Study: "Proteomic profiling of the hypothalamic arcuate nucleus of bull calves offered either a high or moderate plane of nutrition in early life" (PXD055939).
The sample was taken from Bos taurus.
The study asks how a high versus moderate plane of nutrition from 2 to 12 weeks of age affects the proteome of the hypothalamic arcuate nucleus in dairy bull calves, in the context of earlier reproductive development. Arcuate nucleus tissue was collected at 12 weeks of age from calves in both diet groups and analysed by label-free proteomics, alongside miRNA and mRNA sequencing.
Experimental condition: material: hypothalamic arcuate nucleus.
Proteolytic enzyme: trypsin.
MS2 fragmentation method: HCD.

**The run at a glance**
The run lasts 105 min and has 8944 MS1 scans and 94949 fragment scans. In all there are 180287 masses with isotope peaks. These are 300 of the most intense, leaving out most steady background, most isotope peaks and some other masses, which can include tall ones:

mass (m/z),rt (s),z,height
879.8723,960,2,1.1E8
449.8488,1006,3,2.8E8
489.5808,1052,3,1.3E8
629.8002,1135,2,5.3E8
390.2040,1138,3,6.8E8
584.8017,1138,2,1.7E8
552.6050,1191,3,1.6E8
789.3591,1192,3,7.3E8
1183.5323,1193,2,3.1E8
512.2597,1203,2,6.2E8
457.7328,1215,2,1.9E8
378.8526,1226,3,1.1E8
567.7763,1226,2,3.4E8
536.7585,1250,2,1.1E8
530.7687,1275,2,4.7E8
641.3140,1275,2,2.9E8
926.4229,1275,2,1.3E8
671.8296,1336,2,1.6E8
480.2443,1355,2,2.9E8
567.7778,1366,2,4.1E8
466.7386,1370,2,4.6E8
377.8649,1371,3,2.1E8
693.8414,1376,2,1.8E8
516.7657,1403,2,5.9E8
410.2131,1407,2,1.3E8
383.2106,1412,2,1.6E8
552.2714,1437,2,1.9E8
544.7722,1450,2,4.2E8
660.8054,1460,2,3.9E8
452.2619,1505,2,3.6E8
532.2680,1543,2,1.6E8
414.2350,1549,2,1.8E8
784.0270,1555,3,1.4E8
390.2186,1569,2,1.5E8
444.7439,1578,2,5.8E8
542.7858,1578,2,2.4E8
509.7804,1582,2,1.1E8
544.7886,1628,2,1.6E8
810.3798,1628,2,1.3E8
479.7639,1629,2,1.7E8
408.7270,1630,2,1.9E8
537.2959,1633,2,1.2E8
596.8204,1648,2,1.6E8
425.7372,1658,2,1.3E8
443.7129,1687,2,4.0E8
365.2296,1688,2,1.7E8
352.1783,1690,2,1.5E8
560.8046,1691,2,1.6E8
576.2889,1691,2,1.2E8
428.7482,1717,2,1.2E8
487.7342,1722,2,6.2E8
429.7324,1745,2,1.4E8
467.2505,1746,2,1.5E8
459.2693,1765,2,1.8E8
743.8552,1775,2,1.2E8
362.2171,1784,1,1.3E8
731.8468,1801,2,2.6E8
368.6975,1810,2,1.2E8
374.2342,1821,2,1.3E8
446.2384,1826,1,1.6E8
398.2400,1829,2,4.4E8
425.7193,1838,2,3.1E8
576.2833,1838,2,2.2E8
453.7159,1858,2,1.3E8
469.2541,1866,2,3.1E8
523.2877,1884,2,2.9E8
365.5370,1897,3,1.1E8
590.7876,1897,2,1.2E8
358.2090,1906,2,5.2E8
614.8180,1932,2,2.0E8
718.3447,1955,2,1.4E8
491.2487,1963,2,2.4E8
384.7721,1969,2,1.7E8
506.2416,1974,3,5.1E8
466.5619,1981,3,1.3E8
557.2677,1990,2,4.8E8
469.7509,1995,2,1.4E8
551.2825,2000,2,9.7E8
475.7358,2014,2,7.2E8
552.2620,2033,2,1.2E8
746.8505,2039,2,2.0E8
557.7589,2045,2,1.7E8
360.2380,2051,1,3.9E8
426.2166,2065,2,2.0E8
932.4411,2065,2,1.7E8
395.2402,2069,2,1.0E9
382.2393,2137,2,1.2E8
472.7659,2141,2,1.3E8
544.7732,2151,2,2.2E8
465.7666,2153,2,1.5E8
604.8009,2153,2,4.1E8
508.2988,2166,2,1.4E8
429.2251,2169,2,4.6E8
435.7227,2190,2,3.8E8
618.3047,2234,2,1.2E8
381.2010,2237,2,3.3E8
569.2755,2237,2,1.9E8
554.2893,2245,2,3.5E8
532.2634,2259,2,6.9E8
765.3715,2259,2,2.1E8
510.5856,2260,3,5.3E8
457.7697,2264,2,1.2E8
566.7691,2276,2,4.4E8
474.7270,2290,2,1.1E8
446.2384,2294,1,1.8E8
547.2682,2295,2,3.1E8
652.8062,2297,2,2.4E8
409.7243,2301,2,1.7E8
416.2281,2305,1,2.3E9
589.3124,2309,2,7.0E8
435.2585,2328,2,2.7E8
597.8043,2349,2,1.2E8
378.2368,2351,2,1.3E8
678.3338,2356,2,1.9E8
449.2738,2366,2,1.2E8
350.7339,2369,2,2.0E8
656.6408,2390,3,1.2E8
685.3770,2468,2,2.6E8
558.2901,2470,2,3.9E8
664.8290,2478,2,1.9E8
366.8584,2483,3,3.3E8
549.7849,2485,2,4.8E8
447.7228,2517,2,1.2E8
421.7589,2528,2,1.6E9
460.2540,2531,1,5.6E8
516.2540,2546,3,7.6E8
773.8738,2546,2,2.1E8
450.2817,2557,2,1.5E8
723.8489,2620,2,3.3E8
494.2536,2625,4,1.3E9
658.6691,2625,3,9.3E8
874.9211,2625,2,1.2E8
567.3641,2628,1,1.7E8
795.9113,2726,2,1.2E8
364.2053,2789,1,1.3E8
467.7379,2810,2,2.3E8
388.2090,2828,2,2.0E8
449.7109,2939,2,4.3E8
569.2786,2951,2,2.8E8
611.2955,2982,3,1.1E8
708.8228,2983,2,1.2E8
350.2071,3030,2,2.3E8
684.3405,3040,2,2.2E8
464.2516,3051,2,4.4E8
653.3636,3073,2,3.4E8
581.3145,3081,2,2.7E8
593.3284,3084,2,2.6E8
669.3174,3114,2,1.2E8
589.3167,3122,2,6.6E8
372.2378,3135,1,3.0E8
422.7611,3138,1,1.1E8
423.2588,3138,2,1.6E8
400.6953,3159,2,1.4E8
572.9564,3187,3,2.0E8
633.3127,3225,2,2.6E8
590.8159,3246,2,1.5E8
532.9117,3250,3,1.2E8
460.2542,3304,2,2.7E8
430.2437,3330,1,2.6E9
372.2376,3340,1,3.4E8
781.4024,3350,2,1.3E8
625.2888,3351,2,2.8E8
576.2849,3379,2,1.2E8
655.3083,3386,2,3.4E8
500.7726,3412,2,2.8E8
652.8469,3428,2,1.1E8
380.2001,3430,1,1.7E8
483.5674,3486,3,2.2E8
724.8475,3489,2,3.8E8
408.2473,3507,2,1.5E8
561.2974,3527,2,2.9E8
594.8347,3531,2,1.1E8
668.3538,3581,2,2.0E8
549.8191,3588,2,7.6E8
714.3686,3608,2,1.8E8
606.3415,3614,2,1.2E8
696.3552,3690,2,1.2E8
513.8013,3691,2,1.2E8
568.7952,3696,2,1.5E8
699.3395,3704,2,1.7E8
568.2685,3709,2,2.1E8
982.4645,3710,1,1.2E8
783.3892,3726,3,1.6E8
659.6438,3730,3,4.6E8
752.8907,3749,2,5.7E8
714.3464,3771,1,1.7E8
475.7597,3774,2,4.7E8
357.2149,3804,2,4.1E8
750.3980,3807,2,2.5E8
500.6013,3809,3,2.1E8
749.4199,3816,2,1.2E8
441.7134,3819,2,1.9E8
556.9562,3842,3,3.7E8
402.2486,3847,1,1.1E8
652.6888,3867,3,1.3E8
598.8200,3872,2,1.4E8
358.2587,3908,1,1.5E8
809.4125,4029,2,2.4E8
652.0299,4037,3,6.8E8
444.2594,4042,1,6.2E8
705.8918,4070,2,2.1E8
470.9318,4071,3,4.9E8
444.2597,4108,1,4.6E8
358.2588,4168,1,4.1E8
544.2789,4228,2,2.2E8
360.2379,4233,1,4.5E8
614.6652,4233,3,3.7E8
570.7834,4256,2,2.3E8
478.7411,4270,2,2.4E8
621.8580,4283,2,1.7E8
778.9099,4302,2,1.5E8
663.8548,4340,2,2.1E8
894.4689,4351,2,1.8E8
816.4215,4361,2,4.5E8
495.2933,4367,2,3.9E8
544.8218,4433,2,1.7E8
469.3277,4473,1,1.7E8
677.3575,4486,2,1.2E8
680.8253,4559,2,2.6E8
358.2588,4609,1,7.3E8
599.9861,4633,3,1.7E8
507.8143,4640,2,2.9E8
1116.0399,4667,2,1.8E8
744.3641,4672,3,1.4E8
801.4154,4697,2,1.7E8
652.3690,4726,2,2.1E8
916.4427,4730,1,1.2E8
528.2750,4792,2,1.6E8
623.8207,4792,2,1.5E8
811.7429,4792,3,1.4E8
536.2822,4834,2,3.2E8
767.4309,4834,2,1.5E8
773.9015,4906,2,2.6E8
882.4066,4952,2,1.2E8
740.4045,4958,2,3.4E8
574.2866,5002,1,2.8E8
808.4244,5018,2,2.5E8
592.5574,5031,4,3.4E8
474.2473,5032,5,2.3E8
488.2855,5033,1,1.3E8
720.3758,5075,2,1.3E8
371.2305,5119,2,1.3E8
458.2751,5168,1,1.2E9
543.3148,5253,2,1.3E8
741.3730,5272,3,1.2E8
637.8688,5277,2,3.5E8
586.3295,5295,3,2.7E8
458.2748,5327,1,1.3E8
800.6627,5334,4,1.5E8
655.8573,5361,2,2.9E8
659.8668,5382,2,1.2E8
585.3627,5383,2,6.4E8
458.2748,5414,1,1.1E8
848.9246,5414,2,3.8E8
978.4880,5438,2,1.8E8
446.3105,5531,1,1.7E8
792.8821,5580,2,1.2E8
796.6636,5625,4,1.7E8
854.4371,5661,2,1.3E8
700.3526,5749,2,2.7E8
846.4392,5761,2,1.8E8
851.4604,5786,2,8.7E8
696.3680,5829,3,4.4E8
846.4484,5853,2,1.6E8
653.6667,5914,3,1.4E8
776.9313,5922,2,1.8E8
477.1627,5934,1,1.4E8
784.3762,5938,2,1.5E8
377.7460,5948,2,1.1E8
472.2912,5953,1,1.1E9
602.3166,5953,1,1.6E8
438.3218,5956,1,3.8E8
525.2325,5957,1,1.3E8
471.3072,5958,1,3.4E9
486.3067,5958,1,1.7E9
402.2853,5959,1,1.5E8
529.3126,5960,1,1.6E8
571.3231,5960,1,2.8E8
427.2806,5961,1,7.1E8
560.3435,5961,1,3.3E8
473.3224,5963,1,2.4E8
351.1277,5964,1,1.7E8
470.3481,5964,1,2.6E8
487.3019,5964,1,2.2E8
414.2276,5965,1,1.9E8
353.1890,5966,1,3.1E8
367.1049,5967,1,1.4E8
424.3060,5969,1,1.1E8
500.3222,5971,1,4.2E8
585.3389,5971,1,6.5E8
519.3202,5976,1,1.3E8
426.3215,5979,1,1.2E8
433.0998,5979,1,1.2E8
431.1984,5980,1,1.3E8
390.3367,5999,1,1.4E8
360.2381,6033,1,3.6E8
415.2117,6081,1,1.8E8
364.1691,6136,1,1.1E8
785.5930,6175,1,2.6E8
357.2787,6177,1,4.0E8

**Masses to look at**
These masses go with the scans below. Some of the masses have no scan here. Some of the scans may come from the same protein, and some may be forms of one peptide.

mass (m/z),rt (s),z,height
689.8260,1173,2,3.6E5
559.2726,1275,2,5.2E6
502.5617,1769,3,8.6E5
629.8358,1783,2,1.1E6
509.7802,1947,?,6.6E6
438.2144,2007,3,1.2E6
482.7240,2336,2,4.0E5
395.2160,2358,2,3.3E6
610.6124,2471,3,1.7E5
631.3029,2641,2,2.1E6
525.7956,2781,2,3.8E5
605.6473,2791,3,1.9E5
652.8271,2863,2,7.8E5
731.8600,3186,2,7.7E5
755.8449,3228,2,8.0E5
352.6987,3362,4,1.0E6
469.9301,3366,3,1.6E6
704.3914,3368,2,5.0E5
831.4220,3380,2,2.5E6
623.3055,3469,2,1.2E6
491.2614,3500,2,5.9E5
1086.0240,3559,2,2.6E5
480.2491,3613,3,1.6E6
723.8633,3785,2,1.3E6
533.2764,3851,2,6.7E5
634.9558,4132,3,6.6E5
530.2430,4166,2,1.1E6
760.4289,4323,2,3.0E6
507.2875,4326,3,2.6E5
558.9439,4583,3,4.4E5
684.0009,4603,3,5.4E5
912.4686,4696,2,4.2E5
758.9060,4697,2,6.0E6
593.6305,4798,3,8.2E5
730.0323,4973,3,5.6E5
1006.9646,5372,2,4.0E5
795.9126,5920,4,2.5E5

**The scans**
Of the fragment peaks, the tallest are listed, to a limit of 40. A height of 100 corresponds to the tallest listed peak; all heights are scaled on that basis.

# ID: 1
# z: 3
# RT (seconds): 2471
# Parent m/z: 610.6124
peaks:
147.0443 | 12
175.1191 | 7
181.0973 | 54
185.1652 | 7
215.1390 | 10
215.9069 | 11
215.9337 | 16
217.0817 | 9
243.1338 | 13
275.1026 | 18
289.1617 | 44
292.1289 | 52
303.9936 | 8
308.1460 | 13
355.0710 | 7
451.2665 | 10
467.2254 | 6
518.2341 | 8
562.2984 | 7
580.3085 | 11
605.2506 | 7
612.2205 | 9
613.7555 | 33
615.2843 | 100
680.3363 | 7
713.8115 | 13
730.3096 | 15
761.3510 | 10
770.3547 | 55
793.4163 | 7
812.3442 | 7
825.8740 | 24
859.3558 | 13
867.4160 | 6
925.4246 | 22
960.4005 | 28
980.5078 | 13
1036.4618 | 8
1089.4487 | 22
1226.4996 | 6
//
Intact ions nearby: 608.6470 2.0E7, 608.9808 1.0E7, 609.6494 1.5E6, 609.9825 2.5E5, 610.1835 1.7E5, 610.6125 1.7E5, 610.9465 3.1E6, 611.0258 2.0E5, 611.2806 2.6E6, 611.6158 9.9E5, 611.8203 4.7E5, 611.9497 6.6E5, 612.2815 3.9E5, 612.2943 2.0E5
Leading candidate: none found

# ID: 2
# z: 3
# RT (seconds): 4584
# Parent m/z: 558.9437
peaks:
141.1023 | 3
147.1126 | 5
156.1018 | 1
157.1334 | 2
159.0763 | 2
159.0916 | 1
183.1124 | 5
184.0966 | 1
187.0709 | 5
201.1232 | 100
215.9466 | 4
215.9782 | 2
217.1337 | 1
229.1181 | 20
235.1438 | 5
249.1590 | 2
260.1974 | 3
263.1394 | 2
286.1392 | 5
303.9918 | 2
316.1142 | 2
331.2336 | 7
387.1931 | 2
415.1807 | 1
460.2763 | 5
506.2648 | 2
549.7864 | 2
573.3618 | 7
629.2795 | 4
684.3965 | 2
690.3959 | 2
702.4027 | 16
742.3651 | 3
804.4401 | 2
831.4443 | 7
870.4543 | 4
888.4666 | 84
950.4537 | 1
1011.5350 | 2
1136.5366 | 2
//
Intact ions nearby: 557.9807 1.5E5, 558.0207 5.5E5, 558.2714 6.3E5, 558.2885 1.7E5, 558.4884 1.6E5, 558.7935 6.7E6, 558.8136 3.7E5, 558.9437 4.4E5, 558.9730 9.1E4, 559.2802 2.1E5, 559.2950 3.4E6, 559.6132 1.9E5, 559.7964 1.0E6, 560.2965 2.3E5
Leading candidate: YVYIWSTYHDLSK
Probability: 0.90
Annotation: y1 = 147.11; Imm-W = 159.09; a2 = 235.14; b2 = 263.14; y8 = 950.45; y9 = 1136.54

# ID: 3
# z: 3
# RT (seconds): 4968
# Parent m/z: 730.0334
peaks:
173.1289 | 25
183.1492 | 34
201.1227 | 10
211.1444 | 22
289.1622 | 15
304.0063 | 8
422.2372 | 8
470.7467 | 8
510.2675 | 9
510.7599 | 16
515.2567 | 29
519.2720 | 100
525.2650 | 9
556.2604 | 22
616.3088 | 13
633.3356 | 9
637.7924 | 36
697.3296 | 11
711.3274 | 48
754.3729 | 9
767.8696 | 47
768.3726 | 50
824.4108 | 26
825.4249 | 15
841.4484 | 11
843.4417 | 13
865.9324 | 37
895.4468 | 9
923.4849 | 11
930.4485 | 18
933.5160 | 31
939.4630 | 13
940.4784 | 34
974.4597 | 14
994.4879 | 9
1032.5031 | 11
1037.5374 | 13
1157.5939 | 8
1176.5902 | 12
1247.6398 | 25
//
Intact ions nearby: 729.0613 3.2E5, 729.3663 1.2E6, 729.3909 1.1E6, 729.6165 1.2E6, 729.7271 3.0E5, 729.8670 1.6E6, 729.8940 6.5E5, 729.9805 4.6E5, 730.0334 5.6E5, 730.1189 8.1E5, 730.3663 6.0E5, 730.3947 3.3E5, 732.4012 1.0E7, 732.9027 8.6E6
Leading candidate: not identified

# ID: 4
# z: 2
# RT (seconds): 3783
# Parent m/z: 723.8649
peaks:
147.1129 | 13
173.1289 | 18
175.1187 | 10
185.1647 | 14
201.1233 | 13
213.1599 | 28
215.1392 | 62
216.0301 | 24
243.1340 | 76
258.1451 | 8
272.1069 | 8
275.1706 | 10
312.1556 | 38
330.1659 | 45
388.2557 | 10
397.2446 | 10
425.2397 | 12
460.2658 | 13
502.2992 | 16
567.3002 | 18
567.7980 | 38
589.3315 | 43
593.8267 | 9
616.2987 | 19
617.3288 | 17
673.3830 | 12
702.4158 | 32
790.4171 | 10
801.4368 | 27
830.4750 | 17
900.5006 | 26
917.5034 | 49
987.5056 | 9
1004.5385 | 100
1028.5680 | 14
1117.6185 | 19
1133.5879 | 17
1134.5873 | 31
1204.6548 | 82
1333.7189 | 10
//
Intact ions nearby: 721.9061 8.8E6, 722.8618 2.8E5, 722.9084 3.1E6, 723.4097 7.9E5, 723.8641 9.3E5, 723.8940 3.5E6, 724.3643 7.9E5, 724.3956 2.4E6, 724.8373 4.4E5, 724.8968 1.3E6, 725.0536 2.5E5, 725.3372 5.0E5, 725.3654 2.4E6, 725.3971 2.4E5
Leading candidate: MSAEQVQNVWVR
Probability: 0.90
Annotation: y1 = 175.12; b3-18 = 272.11; y3 = 460.27; y5 = 673.38; y6 = 801.44; y7 = 900.50; y8 = 1028.57
Probably co-isolated: IESLSSQLSNLQK (2+, m/z 723.89): y1 = 147.11; b2 = 243.13; y2 = 275.17; b3 = 330.17; y3 = 388.26; y4 = 502.30; y5 = 589.33; y6 = 702.42; y7 = 830.48; y8 = 917.50; y9 = 1004.54; y10 = 1117.62; y11 = 1204.65

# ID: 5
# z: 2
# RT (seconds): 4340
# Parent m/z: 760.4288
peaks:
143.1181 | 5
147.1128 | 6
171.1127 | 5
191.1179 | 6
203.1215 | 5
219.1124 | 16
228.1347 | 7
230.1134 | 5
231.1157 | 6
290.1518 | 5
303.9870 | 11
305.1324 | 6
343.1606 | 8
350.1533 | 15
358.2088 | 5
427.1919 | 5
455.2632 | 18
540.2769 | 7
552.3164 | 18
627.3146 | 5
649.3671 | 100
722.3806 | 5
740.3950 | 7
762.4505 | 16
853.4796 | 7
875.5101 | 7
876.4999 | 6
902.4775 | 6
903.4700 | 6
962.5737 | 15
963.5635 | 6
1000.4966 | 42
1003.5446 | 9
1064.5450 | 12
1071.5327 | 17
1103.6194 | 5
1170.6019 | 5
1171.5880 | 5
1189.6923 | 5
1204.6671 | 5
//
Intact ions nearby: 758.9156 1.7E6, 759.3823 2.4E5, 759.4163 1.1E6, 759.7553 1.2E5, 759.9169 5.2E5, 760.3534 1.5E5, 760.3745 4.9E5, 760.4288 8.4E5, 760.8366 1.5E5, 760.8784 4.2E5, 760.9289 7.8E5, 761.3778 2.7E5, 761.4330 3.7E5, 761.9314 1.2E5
Leading candidate: TAGTGGLSLLPPPPGGK
Probability: 0.99
Annotation: int. GL-28 = 143.12; y1 = 147.11; int. GL = 171.11; int. GGL = 228.13; b3 = 230.11; y4 = 358.21; b6-18 = 427.19; y5 = 455.26; b7-18 = 540.28; y6 = 552.32; b8-18 = 627.31; y7 = 649.37; b9-18 = 740.40; y8 = 762.45; b10-18 = 853.48; y10 = 962.57; y13 = 1189.69

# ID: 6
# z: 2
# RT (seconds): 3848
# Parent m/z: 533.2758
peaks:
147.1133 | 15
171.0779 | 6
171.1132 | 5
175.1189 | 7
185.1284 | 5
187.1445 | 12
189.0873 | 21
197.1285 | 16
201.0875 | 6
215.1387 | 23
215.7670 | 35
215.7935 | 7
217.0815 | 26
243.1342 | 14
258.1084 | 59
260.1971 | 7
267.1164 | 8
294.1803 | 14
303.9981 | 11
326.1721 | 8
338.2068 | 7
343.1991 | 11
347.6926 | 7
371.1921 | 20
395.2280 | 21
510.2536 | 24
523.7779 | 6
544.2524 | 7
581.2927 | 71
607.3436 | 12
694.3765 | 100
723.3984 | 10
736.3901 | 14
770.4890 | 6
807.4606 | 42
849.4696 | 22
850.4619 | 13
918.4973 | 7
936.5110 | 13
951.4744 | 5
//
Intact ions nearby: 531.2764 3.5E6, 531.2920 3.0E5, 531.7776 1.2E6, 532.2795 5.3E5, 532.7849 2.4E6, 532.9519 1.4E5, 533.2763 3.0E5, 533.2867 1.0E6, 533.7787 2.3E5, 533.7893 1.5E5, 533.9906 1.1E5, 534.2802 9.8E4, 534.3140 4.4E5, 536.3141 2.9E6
Leading candidate: SELEFEALK
Probability: 0.99
Annotation: y1 = 147.11; a2 = 189.09; b2 = 217.08; y2 = 260.20; y5 = 607.34; y6 = 736.39; y7 = 849.47
Probably co-isolated: GAEILADTFK (2+, m/z 532.78): b3 = 258.11; y2 = 294.18; b4 = 371.19; y3 = 395.23; y4 = 510.25; y5 = 581.29; y6 = 694.38; y7 = 807.46

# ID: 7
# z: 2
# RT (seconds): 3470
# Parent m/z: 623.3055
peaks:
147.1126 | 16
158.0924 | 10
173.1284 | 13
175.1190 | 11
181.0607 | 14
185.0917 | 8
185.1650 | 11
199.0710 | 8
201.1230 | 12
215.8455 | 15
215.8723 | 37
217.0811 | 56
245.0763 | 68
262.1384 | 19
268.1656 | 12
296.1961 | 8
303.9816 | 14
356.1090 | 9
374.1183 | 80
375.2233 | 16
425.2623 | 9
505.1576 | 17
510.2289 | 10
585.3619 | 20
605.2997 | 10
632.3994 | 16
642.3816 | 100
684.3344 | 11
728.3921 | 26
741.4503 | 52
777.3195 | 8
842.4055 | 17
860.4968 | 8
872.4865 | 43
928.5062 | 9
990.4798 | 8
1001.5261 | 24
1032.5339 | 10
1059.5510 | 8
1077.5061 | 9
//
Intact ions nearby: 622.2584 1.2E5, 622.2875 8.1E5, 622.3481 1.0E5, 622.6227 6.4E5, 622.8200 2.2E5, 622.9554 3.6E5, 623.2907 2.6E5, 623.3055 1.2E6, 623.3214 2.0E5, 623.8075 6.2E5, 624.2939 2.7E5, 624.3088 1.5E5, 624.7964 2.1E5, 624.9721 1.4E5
Leading candidate: DEEMVGPIIDK
Probability: 0.99
Annotation: y1 = 147.11; a2 = 217.08; b2 = 245.08; y2 = 262.14; int. GPI = 268.17; b3-18 = 356.11; b3 = 374.12; y3 = 375.22; b4 = 505.16; y5 = 585.36; y6 = 642.38; y7 = 741.45; y8 = 872.49; y9 = 1001.53

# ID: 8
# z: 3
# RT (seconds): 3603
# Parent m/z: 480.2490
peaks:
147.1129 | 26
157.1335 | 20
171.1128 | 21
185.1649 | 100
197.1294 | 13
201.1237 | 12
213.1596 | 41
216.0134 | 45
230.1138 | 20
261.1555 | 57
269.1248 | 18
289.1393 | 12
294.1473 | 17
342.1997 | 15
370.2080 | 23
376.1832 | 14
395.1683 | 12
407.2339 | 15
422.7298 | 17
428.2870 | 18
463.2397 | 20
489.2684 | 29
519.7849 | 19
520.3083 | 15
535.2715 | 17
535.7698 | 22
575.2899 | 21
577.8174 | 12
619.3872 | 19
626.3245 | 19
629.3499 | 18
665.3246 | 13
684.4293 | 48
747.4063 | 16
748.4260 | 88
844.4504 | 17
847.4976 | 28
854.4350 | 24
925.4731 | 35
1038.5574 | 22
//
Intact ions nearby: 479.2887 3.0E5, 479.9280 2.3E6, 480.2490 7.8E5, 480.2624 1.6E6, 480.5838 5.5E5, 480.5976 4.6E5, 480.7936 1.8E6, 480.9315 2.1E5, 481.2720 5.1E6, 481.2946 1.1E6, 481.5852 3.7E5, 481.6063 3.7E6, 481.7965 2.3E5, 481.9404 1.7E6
Leading candidate: EHQISPGDFPALK
Probability: 0.90
Annotation: y1 = 147.11; b5-18^2+ = 289.14; b3 = 395.17; y8^2+ = 422.73; y4 = 428.29; y11-18^2+ = 577.82; y7 = 747.41; y8 = 844.45
Probably co-isolated: LGTQLADLHLDNK (3+, m/z 479.93): b2 = 171.11; y2 = 261.16; y3 = 376.18; y4 = 489.27; y5 = 626.32; y7 = 854.44; y8 = 925.47; y9 = 1038.56

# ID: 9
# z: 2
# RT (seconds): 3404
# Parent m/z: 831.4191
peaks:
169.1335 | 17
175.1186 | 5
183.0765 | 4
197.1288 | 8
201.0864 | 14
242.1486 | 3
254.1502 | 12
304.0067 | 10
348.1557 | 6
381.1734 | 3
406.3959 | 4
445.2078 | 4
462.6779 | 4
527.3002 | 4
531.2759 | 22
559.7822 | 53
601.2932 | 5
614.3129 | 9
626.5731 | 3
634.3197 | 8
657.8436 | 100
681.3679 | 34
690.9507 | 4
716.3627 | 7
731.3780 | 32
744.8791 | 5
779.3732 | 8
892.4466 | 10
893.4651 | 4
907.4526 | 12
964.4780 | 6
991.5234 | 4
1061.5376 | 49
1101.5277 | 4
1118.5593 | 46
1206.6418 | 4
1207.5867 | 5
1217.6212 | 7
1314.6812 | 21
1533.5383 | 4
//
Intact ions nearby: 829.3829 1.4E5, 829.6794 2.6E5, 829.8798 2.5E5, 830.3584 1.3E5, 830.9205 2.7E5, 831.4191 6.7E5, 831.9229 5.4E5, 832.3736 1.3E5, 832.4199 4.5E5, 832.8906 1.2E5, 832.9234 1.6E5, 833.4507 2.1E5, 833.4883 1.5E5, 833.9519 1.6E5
Leading candidate: EAFPVGPGPEPGPPASR
Probability: 0.99
Annotation: int. PV-28 = 169.13; y1 = 175.12; b2-18 = 183.08; int. PV = 197.13; b2 = 201.09; int. PVG = 254.15; b3 = 348.16; b4 = 445.21; y11^2+ = 531.28; y12^2+ = 559.78; b6 = 601.29; y14^2+ = 657.84; y7 = 681.37; y15^2+ = 731.38; y10 = 964.48; y11 = 1061.54; y12-17 = 1101.53; y12 = 1118.56; y13 = 1217.62; y14 = 1314.68

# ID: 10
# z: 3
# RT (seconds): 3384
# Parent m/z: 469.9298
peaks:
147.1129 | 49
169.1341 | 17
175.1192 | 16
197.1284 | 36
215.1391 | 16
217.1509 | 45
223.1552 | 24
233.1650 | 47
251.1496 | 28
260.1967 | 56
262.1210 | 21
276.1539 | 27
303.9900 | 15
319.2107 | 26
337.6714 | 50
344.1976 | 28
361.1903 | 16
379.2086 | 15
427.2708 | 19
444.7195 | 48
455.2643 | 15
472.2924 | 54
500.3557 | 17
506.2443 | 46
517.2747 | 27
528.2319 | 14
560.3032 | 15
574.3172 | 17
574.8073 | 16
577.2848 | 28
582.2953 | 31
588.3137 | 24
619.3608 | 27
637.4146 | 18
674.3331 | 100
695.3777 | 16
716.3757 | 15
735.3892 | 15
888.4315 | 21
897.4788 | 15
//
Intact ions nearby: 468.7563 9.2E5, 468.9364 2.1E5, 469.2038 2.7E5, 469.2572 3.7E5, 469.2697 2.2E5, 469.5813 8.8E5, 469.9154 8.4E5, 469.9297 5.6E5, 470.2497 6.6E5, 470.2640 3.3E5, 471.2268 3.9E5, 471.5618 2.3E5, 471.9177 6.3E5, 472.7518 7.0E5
Leading candidate: FIHISHLNADIK
Probability: 0.99
Annotation: y1 = 147.11; a2 = 233.17; y2 = 260.20; b9^2+ = 517.27; y5 = 560.30; y10^2+ = 574.32; b10^2+ = 574.81; b6 = 735.39; y8 = 897.48

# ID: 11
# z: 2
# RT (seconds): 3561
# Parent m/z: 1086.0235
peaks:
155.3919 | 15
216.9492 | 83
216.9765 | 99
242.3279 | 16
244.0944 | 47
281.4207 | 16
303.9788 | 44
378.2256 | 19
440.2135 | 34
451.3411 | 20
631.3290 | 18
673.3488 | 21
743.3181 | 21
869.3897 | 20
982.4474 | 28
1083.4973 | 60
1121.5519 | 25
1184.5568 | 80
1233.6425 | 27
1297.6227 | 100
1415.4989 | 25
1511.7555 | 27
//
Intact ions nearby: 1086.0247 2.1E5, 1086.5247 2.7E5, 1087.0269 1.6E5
Leading candidate: ENITSDTLLTTNM(+15.99)ASESTVK
Probability: 0.90
Annotation: b2 = 244.09; b4-18 = 440.21; b7-18 = 743.32; y9 = 982.45; y10 = 1083.50; y11 = 1184.56; y12 = 1297.62; y14 = 1511.76

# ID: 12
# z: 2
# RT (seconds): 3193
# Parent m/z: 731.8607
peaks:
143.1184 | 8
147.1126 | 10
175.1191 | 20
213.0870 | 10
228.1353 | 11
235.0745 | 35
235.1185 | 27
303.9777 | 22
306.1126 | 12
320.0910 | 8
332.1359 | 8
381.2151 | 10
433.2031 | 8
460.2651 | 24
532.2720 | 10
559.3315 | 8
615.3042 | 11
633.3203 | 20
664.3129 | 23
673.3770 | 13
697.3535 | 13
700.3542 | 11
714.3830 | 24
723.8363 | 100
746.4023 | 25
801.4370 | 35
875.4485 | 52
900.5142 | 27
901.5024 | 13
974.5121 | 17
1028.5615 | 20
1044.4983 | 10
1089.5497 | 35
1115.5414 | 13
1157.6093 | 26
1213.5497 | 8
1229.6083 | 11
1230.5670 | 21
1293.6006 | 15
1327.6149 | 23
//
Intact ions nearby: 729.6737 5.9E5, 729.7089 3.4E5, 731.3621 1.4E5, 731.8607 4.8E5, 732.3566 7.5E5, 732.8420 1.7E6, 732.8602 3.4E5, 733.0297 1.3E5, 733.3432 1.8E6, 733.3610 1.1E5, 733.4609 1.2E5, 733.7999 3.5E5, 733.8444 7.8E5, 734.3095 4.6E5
Against scan 4, this peptide measures about 15.99 Da heavier. The peaks in common include scan 4's y1, y3, y5, y6, y7 and y8.
Leading candidate: M(+15.99)SAEQVQNVWVR
Probability: 0.99
Annotation: y1 = 175.12; b2 = 235.07; b3 = 306.11; y3 = 460.27; y4 = 559.33; y5 = 673.38; y6 = 801.44; y7 = 900.51; y8 = 1028.56; y9 = 1157.61
Probably co-isolated: VAGM(+15.99)DVELTVEER (2+, m/z 732.36): b3 = 228.14; y3 = 433.20; y4 = 532.27; y5 = 633.32; y6 = 746.40; y7 = 875.45; y8 = 974.51; y11 = 1293.60

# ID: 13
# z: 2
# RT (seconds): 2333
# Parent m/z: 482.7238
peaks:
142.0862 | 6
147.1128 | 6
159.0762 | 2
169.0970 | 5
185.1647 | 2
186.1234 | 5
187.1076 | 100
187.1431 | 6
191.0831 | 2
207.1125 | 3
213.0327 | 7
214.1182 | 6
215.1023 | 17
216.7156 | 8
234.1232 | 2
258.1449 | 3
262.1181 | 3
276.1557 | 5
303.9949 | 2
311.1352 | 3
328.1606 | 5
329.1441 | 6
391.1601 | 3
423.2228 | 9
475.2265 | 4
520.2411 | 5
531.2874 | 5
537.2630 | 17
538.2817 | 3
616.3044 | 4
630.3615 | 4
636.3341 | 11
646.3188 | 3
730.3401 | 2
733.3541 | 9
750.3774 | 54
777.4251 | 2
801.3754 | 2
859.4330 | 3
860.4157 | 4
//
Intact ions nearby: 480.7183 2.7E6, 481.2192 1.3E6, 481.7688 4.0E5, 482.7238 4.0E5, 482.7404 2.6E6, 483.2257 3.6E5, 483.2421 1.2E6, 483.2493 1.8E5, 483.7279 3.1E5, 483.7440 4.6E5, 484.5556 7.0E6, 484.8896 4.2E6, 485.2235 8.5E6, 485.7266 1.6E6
Leading candidate: YAGYSFEK
Probability: 0.90
Annotation: y1 = 147.11; a2 = 207.11; y2-18 = 258.14; y2 = 276.16; y5-18^2+ = 328.16; y3 = 423.22; y6 = 730.34; y7 = 801.38

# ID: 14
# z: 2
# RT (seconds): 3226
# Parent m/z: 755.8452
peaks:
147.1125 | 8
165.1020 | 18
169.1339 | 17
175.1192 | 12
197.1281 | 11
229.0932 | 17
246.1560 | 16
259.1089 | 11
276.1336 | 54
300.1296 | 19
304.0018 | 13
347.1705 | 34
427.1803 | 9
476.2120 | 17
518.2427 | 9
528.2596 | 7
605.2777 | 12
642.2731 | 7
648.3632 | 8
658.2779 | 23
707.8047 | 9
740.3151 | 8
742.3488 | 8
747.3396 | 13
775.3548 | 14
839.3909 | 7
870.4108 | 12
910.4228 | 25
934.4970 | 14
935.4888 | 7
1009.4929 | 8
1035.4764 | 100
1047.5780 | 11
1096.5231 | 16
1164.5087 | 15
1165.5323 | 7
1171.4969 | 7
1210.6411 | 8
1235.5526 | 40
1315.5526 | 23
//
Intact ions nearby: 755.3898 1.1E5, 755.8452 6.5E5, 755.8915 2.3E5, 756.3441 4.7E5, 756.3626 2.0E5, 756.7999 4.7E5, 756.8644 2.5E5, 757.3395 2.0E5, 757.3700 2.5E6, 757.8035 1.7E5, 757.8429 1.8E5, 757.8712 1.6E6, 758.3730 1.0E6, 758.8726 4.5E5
Leading candidate: FQAEPYGLEDDAR
Probability: 0.99
Annotation: y1 = 175.12; y2 = 246.16; b2-17 = 259.11; b2 = 276.13; b3 = 347.17; b4 = 476.21; y9^2+ = 518.24; y7 = 775.35; b9 = 1035.48; y10 = 1164.51; y11 = 1235.55
Probably co-isolated: NNAYLAQSPQLYK (2+, m/z 755.39): y1 = 147.11; b2 = 229.09; b3 = 300.13; y8 = 934.50; y9 = 1047.58; y10 = 1210.64

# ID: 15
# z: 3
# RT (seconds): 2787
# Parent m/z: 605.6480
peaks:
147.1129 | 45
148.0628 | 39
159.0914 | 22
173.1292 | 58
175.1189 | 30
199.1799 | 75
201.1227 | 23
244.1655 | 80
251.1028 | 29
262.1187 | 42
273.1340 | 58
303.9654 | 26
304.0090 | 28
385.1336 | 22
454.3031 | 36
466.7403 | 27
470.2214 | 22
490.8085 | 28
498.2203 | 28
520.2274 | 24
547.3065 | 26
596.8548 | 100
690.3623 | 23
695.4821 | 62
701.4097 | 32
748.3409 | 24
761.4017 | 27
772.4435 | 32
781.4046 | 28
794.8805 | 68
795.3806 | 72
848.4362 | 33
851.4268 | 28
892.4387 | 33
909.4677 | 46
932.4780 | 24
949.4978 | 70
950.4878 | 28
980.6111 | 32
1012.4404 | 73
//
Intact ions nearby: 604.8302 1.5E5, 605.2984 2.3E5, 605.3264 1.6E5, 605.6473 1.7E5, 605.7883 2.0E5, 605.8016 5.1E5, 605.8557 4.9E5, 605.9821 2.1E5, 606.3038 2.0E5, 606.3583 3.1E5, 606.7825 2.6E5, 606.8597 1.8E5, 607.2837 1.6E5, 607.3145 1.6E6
Leading candidate: no confident match

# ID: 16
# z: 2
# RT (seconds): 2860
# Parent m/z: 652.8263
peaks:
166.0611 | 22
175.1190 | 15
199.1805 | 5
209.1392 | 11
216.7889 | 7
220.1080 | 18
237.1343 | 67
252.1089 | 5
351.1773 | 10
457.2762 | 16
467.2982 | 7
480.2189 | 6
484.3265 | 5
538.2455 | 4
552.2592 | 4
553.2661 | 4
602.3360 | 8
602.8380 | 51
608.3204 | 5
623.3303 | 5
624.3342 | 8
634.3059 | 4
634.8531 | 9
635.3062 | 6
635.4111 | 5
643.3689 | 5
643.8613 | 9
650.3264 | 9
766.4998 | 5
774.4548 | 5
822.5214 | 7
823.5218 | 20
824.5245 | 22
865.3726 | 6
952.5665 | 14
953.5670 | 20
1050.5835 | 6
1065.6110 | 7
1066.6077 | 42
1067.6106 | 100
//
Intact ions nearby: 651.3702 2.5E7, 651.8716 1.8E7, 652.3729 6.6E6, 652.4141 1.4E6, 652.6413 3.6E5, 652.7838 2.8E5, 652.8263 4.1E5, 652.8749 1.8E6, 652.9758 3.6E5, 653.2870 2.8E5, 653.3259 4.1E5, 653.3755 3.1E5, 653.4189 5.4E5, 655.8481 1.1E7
Leading candidate: ASENEGFIPVNK
Probability: 0.60
Annotation: y4 = 457.28; y7 = 774.45

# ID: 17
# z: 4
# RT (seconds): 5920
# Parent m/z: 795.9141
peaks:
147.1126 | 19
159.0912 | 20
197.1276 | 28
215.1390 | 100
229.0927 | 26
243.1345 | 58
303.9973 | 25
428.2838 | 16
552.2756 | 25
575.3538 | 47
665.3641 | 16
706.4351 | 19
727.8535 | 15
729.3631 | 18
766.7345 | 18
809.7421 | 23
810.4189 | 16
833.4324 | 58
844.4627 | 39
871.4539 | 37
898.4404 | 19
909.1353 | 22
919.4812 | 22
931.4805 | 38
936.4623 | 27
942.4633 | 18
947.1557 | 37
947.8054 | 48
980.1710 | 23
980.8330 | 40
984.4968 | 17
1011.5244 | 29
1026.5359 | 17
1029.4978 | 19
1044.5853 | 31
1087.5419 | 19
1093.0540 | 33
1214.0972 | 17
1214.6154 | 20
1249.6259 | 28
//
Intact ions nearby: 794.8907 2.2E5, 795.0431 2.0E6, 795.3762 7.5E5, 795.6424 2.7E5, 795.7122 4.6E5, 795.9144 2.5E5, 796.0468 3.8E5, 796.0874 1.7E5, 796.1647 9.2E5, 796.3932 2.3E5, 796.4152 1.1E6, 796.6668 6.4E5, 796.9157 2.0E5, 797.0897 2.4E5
Compared with scan 8, this peptide measures about 1741.90 Da heavier. The peaks in common include scan 8's y1, y4 and y8.
Leading candidate: ELVNNLAEIYGQIEREHQISPGDFPALK
Probability: 0.99
Annotation: y1 = 147.11; a2 = 215.14; int. NN = 229.09; b2 = 243.13; y4 = 428.28; b5-18 = 552.28; y5 = 575.35; b6-18 = 665.36; y20^3+ = 766.73; y21^3+ = 809.74; y22^3+ = 833.43; y8 = 844.46; y24^3+ = 909.14; y9 = 931.48; b16^2+ = 936.46; y25^3+ = 947.16; y26^3+ = 980.17; y18^2+ = 1011.52; y10 = 1044.59; y19^2+ = 1093.05; y21^2+ = 1214.10; y22^2+ = 1249.63

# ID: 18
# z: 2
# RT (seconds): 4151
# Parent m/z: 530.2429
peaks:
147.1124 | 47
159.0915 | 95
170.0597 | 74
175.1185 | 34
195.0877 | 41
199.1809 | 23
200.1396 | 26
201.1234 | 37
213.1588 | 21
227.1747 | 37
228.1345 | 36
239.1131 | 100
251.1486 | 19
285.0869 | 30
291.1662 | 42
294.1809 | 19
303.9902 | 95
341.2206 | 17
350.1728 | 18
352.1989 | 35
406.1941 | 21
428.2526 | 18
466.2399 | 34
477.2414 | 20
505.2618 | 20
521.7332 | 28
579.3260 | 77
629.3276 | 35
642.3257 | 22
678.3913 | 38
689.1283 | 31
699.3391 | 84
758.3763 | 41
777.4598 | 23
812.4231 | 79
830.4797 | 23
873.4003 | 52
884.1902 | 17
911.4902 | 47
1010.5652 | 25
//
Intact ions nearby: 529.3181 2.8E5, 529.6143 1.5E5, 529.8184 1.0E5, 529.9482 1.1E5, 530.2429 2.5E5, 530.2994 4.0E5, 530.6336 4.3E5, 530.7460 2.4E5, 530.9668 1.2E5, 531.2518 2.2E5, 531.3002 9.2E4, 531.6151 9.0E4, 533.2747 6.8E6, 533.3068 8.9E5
Leading candidate: WDESFTFK
Probability: 0.99
Annotation: y1 = 147.11; Imm-W = 159.09; y2 = 294.18; p-17^2+ = 521.73; y5 = 629.33; y6 = 758.38; y7 = 873.40

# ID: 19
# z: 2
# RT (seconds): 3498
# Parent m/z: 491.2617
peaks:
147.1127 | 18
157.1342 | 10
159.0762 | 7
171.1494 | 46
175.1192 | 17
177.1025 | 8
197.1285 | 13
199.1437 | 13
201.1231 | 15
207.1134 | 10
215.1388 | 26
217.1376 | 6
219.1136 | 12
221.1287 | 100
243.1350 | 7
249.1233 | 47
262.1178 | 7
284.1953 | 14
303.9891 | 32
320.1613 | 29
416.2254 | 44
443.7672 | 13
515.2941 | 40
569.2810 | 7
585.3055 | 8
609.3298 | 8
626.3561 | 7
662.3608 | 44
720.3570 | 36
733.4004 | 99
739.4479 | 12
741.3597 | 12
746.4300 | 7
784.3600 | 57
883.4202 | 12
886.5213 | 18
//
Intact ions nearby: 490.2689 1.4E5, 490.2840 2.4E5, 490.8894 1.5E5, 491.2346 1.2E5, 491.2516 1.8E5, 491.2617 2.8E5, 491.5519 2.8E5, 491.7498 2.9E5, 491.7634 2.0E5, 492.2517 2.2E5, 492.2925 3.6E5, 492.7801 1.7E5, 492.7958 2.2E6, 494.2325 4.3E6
Leading candidate: TFAFVGPSR
Probability: 0.99
Annotation: y1 = 175.12; int. FA = 219.11; a2 = 221.13; b2 = 249.12; b3 = 320.16; y4 = 416.23; y5 = 515.29; y6 = 662.36; y7 = 733.40

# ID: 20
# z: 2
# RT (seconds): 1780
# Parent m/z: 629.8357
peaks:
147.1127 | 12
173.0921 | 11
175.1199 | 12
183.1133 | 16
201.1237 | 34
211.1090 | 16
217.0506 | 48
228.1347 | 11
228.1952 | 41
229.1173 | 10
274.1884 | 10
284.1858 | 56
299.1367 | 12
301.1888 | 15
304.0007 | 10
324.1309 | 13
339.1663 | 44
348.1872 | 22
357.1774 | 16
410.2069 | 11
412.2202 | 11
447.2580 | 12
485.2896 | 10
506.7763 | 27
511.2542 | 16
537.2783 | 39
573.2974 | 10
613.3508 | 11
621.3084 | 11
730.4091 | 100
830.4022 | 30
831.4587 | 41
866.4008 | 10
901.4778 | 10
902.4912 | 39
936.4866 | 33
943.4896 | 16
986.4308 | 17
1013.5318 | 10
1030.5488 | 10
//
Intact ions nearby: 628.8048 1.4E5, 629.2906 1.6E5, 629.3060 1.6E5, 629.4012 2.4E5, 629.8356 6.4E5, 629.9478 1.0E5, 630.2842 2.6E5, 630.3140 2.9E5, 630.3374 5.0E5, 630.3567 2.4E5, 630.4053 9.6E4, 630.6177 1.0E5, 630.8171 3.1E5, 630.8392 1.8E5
Leading candidate: EVQATPSVVSNK
Probability: 0.99
Annotation: y1 = 147.11; int. AT = 173.09; a2 = 201.12; b2-18 = 211.11; int. VQ = 228.13; b2 = 229.12; b3-18 = 339.17; y3 = 348.19; b3 = 357.18; b4-18 = 410.21; y4 = 447.26; y10-18^2+ = 506.78; b5-18 = 511.25; y7 = 730.41; y8 = 831.46; y9 = 902.49; y10-17 = 1013.53; y10 = 1030.55

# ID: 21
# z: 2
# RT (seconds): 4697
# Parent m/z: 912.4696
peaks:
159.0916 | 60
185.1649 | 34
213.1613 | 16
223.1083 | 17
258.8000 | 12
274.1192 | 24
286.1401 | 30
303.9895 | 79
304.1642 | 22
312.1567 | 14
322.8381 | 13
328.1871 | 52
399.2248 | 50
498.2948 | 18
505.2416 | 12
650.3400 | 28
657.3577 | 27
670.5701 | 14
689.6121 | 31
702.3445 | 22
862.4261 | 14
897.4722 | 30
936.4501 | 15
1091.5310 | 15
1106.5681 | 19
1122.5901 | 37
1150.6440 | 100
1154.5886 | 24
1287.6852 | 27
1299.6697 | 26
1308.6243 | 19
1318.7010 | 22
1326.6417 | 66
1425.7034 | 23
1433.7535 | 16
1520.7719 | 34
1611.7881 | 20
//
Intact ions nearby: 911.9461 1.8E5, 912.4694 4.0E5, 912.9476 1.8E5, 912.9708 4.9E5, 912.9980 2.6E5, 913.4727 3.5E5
Leading candidate: LVDAVGDARPQPVDSWV
Probability: 0.99
Annotation: Imm-W = 159.09; a2 = 185.16; b2 = 213.16; int. SW = 274.12; int. VDA = 286.14; y2 = 304.16; int. PVD = 312.16; b3 = 328.19; b4 = 399.22; b5 = 498.29; y6 = 702.34; b9 = 897.47; b11 = 1122.59; y10 = 1154.59; y12-18 = 1308.62; b13 = 1318.70; y12 = 1326.64; y13 = 1425.70; b14 = 1433.75; b15 = 1520.77; y15 = 1611.79

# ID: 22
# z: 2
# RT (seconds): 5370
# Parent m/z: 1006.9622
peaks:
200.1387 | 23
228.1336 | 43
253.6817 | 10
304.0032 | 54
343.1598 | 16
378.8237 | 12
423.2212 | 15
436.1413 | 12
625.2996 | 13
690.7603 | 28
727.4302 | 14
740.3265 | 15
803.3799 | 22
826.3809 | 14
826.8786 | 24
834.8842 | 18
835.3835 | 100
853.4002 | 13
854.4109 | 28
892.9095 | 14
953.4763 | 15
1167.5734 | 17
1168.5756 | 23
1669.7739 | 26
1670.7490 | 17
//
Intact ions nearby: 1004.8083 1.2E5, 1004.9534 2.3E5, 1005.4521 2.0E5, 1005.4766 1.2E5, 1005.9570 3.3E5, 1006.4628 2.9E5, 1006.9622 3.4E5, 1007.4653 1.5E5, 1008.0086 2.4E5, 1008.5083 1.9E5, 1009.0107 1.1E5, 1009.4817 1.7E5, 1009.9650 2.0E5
Leading candidate: ENVDIWSVGC(+57.02)IM(+15.99)GEM(+15.99)IK
Probability: 0.60
Annotation: b3 = 343.16; y6 = 740.33; b7-18 = 826.38; y14-18^2+ = 826.88; y7 = 853.40; y14 = 1670.75

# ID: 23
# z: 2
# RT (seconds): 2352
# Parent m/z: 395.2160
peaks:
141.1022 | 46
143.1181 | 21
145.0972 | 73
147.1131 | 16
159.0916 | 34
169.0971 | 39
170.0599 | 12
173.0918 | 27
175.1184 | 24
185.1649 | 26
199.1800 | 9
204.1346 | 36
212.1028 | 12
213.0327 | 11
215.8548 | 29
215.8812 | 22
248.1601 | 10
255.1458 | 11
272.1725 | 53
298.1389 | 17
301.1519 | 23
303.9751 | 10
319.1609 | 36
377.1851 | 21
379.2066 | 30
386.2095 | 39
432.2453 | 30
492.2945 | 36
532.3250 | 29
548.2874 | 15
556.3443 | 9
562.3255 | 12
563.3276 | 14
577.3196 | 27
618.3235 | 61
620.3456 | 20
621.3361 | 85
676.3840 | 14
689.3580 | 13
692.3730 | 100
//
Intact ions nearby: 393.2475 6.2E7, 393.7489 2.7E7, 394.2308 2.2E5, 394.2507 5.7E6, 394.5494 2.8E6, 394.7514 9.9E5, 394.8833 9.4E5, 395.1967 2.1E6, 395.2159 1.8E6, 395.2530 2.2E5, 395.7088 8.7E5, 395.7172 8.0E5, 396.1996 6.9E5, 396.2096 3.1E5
Leading candidate: PAEIFGR
Probability: 0.98
Annotation: a2 = 141.10; b2 = 169.10; y1 = 175.12; b3 = 298.14; y3 = 379.21; p-18^2+ = 386.21; y4 = 492.29; y5 = 621.34; y6 = 692.37

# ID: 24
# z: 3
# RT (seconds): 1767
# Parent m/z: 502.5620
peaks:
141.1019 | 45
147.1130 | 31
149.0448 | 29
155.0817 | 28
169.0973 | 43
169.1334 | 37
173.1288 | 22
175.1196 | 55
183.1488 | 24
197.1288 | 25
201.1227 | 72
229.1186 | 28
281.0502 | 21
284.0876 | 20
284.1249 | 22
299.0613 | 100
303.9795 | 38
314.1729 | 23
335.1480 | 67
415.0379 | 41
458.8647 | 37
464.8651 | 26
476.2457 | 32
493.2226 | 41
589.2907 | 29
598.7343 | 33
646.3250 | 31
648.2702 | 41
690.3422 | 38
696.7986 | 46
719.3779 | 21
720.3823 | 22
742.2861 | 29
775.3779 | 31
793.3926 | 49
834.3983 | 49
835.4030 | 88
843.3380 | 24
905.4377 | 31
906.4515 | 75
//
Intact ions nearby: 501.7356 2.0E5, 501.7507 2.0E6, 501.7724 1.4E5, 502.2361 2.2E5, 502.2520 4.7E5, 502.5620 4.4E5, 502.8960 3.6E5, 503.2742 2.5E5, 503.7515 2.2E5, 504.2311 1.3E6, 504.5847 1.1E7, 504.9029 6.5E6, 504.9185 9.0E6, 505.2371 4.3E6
Leading candidate: IPVTDHTYEDC(+57.02)R
Probability: 0.99
Annotation: y1 = 175.12; a2 = 183.15; y2 = 335.15; y11^3+ = 464.87; y9^2+ = 598.73; y10^2+ = 648.27; y11^2+ = 696.80; y5 = 742.29; y6 = 843.34

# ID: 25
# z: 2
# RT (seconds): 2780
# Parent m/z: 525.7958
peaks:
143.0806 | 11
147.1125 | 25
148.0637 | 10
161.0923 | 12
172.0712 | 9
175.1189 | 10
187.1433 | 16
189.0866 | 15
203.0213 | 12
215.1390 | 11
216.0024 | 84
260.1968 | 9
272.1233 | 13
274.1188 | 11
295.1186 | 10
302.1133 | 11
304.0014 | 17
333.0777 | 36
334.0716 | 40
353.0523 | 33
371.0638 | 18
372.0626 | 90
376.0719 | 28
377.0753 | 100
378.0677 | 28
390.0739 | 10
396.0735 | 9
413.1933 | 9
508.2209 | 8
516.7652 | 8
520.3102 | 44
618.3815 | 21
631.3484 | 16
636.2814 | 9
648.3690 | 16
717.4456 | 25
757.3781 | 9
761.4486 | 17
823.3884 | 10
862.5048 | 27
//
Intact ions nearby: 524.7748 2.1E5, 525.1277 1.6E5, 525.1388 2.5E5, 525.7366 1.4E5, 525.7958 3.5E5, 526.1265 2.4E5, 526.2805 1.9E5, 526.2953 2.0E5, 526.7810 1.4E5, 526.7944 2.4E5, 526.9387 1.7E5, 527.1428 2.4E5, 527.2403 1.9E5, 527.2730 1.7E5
Leading candidate: STTLQPYIK
Probability: 0.99
Annotation: y1 = 147.11; a2 = 161.09; b2 = 189.09; y2 = 260.20; b3-18 = 272.12; y4 = 520.31; y5-17 = 631.35; y5 = 648.37; y6 = 761.45; y7 = 862.50

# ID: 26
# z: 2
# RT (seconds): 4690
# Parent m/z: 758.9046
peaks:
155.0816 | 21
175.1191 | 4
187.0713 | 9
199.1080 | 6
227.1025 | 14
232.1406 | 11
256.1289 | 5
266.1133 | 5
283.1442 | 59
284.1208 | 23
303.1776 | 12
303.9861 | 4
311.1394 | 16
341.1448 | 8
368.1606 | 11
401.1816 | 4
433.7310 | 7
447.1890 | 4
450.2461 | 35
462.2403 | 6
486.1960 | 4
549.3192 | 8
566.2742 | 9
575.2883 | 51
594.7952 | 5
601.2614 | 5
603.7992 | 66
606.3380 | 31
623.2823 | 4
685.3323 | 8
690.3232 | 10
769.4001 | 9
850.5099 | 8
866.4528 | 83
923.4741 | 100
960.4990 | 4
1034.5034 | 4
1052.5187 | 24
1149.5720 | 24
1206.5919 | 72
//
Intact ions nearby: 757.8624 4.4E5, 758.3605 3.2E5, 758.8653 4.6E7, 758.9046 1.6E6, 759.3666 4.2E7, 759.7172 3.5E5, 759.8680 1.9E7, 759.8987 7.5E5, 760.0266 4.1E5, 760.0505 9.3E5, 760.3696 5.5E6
Leading candidate: no reliable match
Part of the spectrum fits: FYGPEGPYGVFAGR (2+, m/z 758.86): y1 = 175.12; y2 = 232.14; y3 = 303.18; b2 = 311.14; b3 = 368.16; y4 = 450.25; y6 = 606.34; y7 = 769.40; y8 = 866.45; y9 = 923.47; y10 = 1052.52; y11 = 1149.57; y12 = 1206.59

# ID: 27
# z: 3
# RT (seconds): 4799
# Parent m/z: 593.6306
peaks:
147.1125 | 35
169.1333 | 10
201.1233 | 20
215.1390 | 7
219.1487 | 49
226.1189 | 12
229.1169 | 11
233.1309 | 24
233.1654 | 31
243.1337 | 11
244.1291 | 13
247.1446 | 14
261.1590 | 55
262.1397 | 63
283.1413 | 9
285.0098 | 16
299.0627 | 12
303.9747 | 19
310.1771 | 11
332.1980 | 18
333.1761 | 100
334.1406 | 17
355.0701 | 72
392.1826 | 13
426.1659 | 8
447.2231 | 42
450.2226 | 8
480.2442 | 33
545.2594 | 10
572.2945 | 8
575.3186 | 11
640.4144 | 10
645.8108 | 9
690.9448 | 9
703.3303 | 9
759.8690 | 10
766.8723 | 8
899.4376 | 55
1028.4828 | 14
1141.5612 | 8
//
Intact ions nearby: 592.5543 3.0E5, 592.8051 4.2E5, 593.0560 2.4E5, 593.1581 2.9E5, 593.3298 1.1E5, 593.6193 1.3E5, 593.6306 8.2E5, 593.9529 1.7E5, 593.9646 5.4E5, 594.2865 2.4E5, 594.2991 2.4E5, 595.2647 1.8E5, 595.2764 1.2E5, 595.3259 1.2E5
Leading candidate: VFYDILEPQNHEFK
Probability: 0.90
Annotation: y1 = 147.11; a2 = 219.15; b2 = 247.14; int. YDI = 392.18; int. FYD = 426.17; y7^2+ = 450.22; y12^2+ = 766.87; y7 = 899.44; y8 = 1028.48; y9 = 1141.56

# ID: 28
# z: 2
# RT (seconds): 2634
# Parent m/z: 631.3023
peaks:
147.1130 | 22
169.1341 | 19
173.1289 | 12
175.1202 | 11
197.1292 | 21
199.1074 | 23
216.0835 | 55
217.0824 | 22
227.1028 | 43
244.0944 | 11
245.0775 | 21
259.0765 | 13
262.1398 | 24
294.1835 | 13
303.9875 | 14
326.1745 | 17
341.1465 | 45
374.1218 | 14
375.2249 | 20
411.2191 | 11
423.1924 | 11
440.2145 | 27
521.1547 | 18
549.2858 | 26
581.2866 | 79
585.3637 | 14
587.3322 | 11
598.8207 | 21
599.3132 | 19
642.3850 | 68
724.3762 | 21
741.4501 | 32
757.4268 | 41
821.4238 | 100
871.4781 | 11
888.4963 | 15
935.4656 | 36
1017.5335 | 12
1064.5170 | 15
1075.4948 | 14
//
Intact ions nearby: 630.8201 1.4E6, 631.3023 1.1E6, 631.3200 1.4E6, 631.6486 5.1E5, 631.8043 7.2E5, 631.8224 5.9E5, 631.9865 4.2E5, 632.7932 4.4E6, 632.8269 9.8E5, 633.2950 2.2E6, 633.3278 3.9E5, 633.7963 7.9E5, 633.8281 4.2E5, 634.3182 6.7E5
Against scan 7, the neutral mass is about 15.99 Da heavier. Shared peaks include scan 7's b2, b3, y1, y2, y3, y5, y6 and y7. Moved by the same mass: scan 7's b4 to 521.15, y8 to 888.50, y9 to 1017.53.
Leading candidate: DEEM(+15.99)VGPIIDK
Probability: 0.99
Annotation: y1 = 147.11; a2 = 217.08; b2 = 245.08; y2 = 262.14; b3 = 374.12; y3 = 375.22; b4 = 521.15; y5 = 585.36; y6 = 642.39; y7 = 741.45; y8 = 888.50; y9 = 1017.53
Probably co-isolated: VPENPPSM(+15.99)VFK (2+, m/z 630.82): b2 = 197.13; y2 = 294.18; b3 = 326.17; b4 = 440.21; y6 = 724.38; y7 = 821.42; y8 = 935.47; y9 = 1064.52

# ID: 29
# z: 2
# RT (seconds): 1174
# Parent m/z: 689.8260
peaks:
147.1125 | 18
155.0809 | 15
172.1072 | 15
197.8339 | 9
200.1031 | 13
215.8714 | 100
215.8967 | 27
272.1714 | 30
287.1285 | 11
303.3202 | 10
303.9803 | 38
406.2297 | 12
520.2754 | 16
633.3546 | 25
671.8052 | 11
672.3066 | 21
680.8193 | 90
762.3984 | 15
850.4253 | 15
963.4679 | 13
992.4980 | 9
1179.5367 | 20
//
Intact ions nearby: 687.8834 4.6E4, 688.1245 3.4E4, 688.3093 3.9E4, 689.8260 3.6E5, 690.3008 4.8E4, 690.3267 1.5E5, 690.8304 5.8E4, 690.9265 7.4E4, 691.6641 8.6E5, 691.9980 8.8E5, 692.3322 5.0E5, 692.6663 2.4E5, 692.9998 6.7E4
Leading candidate: QATDNSEINSATK
Probability: 0.99
Annotation: y1 = 147.11; a2 = 172.11; b2 = 200.10; y4 = 406.23; y5 = 520.28; y6 = 633.35; p-18^2+ = 680.82; y7 = 762.40; y9 = 963.47; y11 = 1179.54

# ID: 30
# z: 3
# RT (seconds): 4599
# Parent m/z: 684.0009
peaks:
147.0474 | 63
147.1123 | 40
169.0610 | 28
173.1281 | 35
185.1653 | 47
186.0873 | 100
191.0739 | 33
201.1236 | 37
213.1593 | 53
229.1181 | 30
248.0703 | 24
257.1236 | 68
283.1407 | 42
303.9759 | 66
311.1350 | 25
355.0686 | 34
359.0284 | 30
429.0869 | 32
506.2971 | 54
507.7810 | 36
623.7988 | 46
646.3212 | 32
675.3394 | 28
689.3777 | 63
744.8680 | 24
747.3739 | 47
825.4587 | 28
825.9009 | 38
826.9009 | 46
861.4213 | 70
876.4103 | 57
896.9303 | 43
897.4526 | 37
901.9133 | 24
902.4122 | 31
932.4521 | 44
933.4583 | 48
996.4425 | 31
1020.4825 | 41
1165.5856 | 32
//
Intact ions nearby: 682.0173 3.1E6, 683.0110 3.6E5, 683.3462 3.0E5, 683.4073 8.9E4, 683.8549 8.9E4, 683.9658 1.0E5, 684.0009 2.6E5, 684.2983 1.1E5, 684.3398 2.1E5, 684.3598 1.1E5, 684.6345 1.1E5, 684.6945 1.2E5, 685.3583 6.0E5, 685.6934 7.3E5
Leading candidate: ANAAAYLQHLC(+57.02)FENEAVK via the M+1 peak
Probability: 0.99
Annotation: y1 = 147.11; b2-17 = 169.06; b2 = 186.09; b3 = 257.12; b4-17 = 311.14; y10^2+ = 623.80; b7 = 675.34; y13^2+ = 825.90; y14^2+ = 861.42; y15^2+ = 896.93; b16^2+ = 902.41; y16^2+ = 932.45; y8 = 996.44

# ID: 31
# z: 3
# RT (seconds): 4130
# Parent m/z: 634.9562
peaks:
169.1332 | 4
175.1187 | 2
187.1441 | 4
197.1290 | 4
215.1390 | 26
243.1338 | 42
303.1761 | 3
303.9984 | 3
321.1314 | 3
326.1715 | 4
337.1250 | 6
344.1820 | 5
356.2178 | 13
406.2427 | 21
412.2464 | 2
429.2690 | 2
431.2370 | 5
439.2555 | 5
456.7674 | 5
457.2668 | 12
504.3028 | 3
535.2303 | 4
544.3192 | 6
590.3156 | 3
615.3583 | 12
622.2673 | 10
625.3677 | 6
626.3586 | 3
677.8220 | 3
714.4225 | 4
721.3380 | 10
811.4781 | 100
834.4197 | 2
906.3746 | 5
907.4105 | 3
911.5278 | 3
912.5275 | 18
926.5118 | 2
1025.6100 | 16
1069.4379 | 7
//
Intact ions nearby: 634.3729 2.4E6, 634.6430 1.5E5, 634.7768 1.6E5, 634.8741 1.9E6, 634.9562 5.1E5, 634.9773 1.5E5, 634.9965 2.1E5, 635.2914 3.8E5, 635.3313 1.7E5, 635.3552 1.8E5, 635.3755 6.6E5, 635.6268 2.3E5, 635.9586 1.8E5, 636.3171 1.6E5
Leading candidate: ASFSHDFNYLVSGSEDK
Probability: 0.90
Annotation: y5 = 535.23; y6 = 622.27; y7 = 721.34; y8 = 834.42; b8 = 906.37; y16-18^2+ = 907.41; b9 = 1069.44

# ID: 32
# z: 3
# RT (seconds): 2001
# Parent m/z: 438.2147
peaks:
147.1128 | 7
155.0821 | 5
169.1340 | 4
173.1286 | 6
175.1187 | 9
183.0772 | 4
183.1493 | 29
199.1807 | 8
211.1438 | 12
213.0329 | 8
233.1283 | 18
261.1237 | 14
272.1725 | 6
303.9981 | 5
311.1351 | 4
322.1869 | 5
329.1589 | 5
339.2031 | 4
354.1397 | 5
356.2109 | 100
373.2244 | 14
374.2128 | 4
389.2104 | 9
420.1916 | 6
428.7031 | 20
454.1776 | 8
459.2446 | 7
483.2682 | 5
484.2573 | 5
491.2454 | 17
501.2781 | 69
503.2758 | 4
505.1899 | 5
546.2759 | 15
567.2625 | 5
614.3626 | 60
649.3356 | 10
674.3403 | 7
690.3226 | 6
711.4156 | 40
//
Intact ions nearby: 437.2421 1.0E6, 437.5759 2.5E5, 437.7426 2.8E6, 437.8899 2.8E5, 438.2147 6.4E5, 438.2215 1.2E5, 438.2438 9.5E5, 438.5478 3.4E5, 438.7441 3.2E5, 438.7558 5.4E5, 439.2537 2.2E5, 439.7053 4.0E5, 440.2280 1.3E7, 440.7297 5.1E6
Leading candidate: LKPEYDIM(+15.99)C(+57.02)K
Probability: 0.90
Annotation: y1 = 147.11; y3 = 454.18; y4 = 567.26

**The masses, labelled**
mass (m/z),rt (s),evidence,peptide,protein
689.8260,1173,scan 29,QATDNSEINSATK,ATRX
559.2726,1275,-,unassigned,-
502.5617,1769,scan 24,IPVTDHTYEDC(+57.02)R,LPCAT2
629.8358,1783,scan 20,EVQATPSVVSNK,LPCAT2
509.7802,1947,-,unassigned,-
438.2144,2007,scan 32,LKPEYDIM(+15.99)C(+57.02)K,OLA1
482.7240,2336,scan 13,YAGYSFEK,MAPK8
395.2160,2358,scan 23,PAEIFGR,NDUFA9
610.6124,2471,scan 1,unassigned,-
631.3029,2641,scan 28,DEEM(+15.99)VGPIIDK,OLA1
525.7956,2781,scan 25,STTLQPYIK,ARHGAP35
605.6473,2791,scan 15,unassigned,-
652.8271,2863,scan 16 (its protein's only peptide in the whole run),ASENEGFIPVNK (uncertain),"HGSNAT, if the peptide is right (rests on one peptide)"
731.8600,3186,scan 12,M(+15.99)SAEQVQNVWVR,SPP2
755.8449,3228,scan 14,FQAEPYGLEDDAR,ARVCF
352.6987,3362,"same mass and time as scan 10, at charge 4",FIHISHLNADIK,NDUFA9
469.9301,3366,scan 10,FIHISHLNADIK,NDUFA9
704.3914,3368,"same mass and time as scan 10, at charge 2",FIHISHLNADIK,NDUFA9
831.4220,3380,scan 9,EAFPVGPGPEPGPPASR,ARVCF
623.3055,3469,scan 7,DEEMVGPIIDK,OLA1
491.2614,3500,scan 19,TFAFVGPSR,NDUFA9
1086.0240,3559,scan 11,ENITSDTLLTTNM(+15.99)ASESTVK,WDR44
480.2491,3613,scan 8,EHQISPGDFPALK,EHD3
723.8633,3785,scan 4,MSAEQVQNVWVR,SPP2
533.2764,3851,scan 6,SELEFEALK,WDR44
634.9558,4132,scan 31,ASFSHDFNYLVSGSEDK,WDR44
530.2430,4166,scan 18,WDESFTFK,PRKCA
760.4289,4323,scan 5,TAGTGGLSLLPPPPGGK,NECAP1
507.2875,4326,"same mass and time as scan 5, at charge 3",TAGTGGLSLLPPPPGGK,NECAP1
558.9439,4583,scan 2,YVYIWSTYHDLSK,WDR44
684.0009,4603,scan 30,ANAAAYLQHLC(+57.02)FENEAVK via the M+1 peak,ARVCF
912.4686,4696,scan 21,LVDAVGDARPQPVDSWV,ARVCF
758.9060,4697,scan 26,unassigned,-
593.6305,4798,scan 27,VFYDILEPQNHEFK,FAM151B
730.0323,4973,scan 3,unassigned,-
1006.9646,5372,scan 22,ENVDIWSVGC(+57.02)IM(+15.99)GEM(+15.99)IK (uncertain),"MAPK8, if the peptide is right"
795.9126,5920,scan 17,ELVNNLAEIYGQIEREHQISPGDFPALK,EHD3

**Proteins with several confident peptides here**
- Scans 2, 6, 11 and 31: 4 peptides of WD repeat-containing protein 44 (WDR44, Q9XSC3). These scans cover residues 261-269, 278-297 and 791-820 of its 912 residues.
- Scans 7, 28 and 32: 2 peptides of Obg-like ATPase 1 (OLA1, Q2HJ33). These scans cover residues 156-166 and 179-188 of its 396 residues.
- Scans 8 and 17: 2 peptides of EH domain containing 3 (EHD3, A5D7E1). These scans cover residues 330-357 of its 535 residues.
- Scans 9, 14, 21 and 30: 4 peptides of ARVCF delta catenin family member (ARVCF, A0A3Q1LPQ8). These scans cover residues 242-258, 264-276, 386-403 and 956-972 of its 972 residues.
- Scans 10, 19 and 23: 3 peptides of NADH dehydrogenase [ubiquinone] 1 alpha subcomplex subunit 9, mitochondrial (NDUFA9, P34943). These scans cover residues 164-175, 203-209 and 262-270 of its 380 residues.
- Scans 20 and 24: 2 peptides of Lysophosphatidylcholine acyltransferase 2 (LPCAT2, E1B770). These scans cover residues 302-313 and 503-514 of its 530 residues.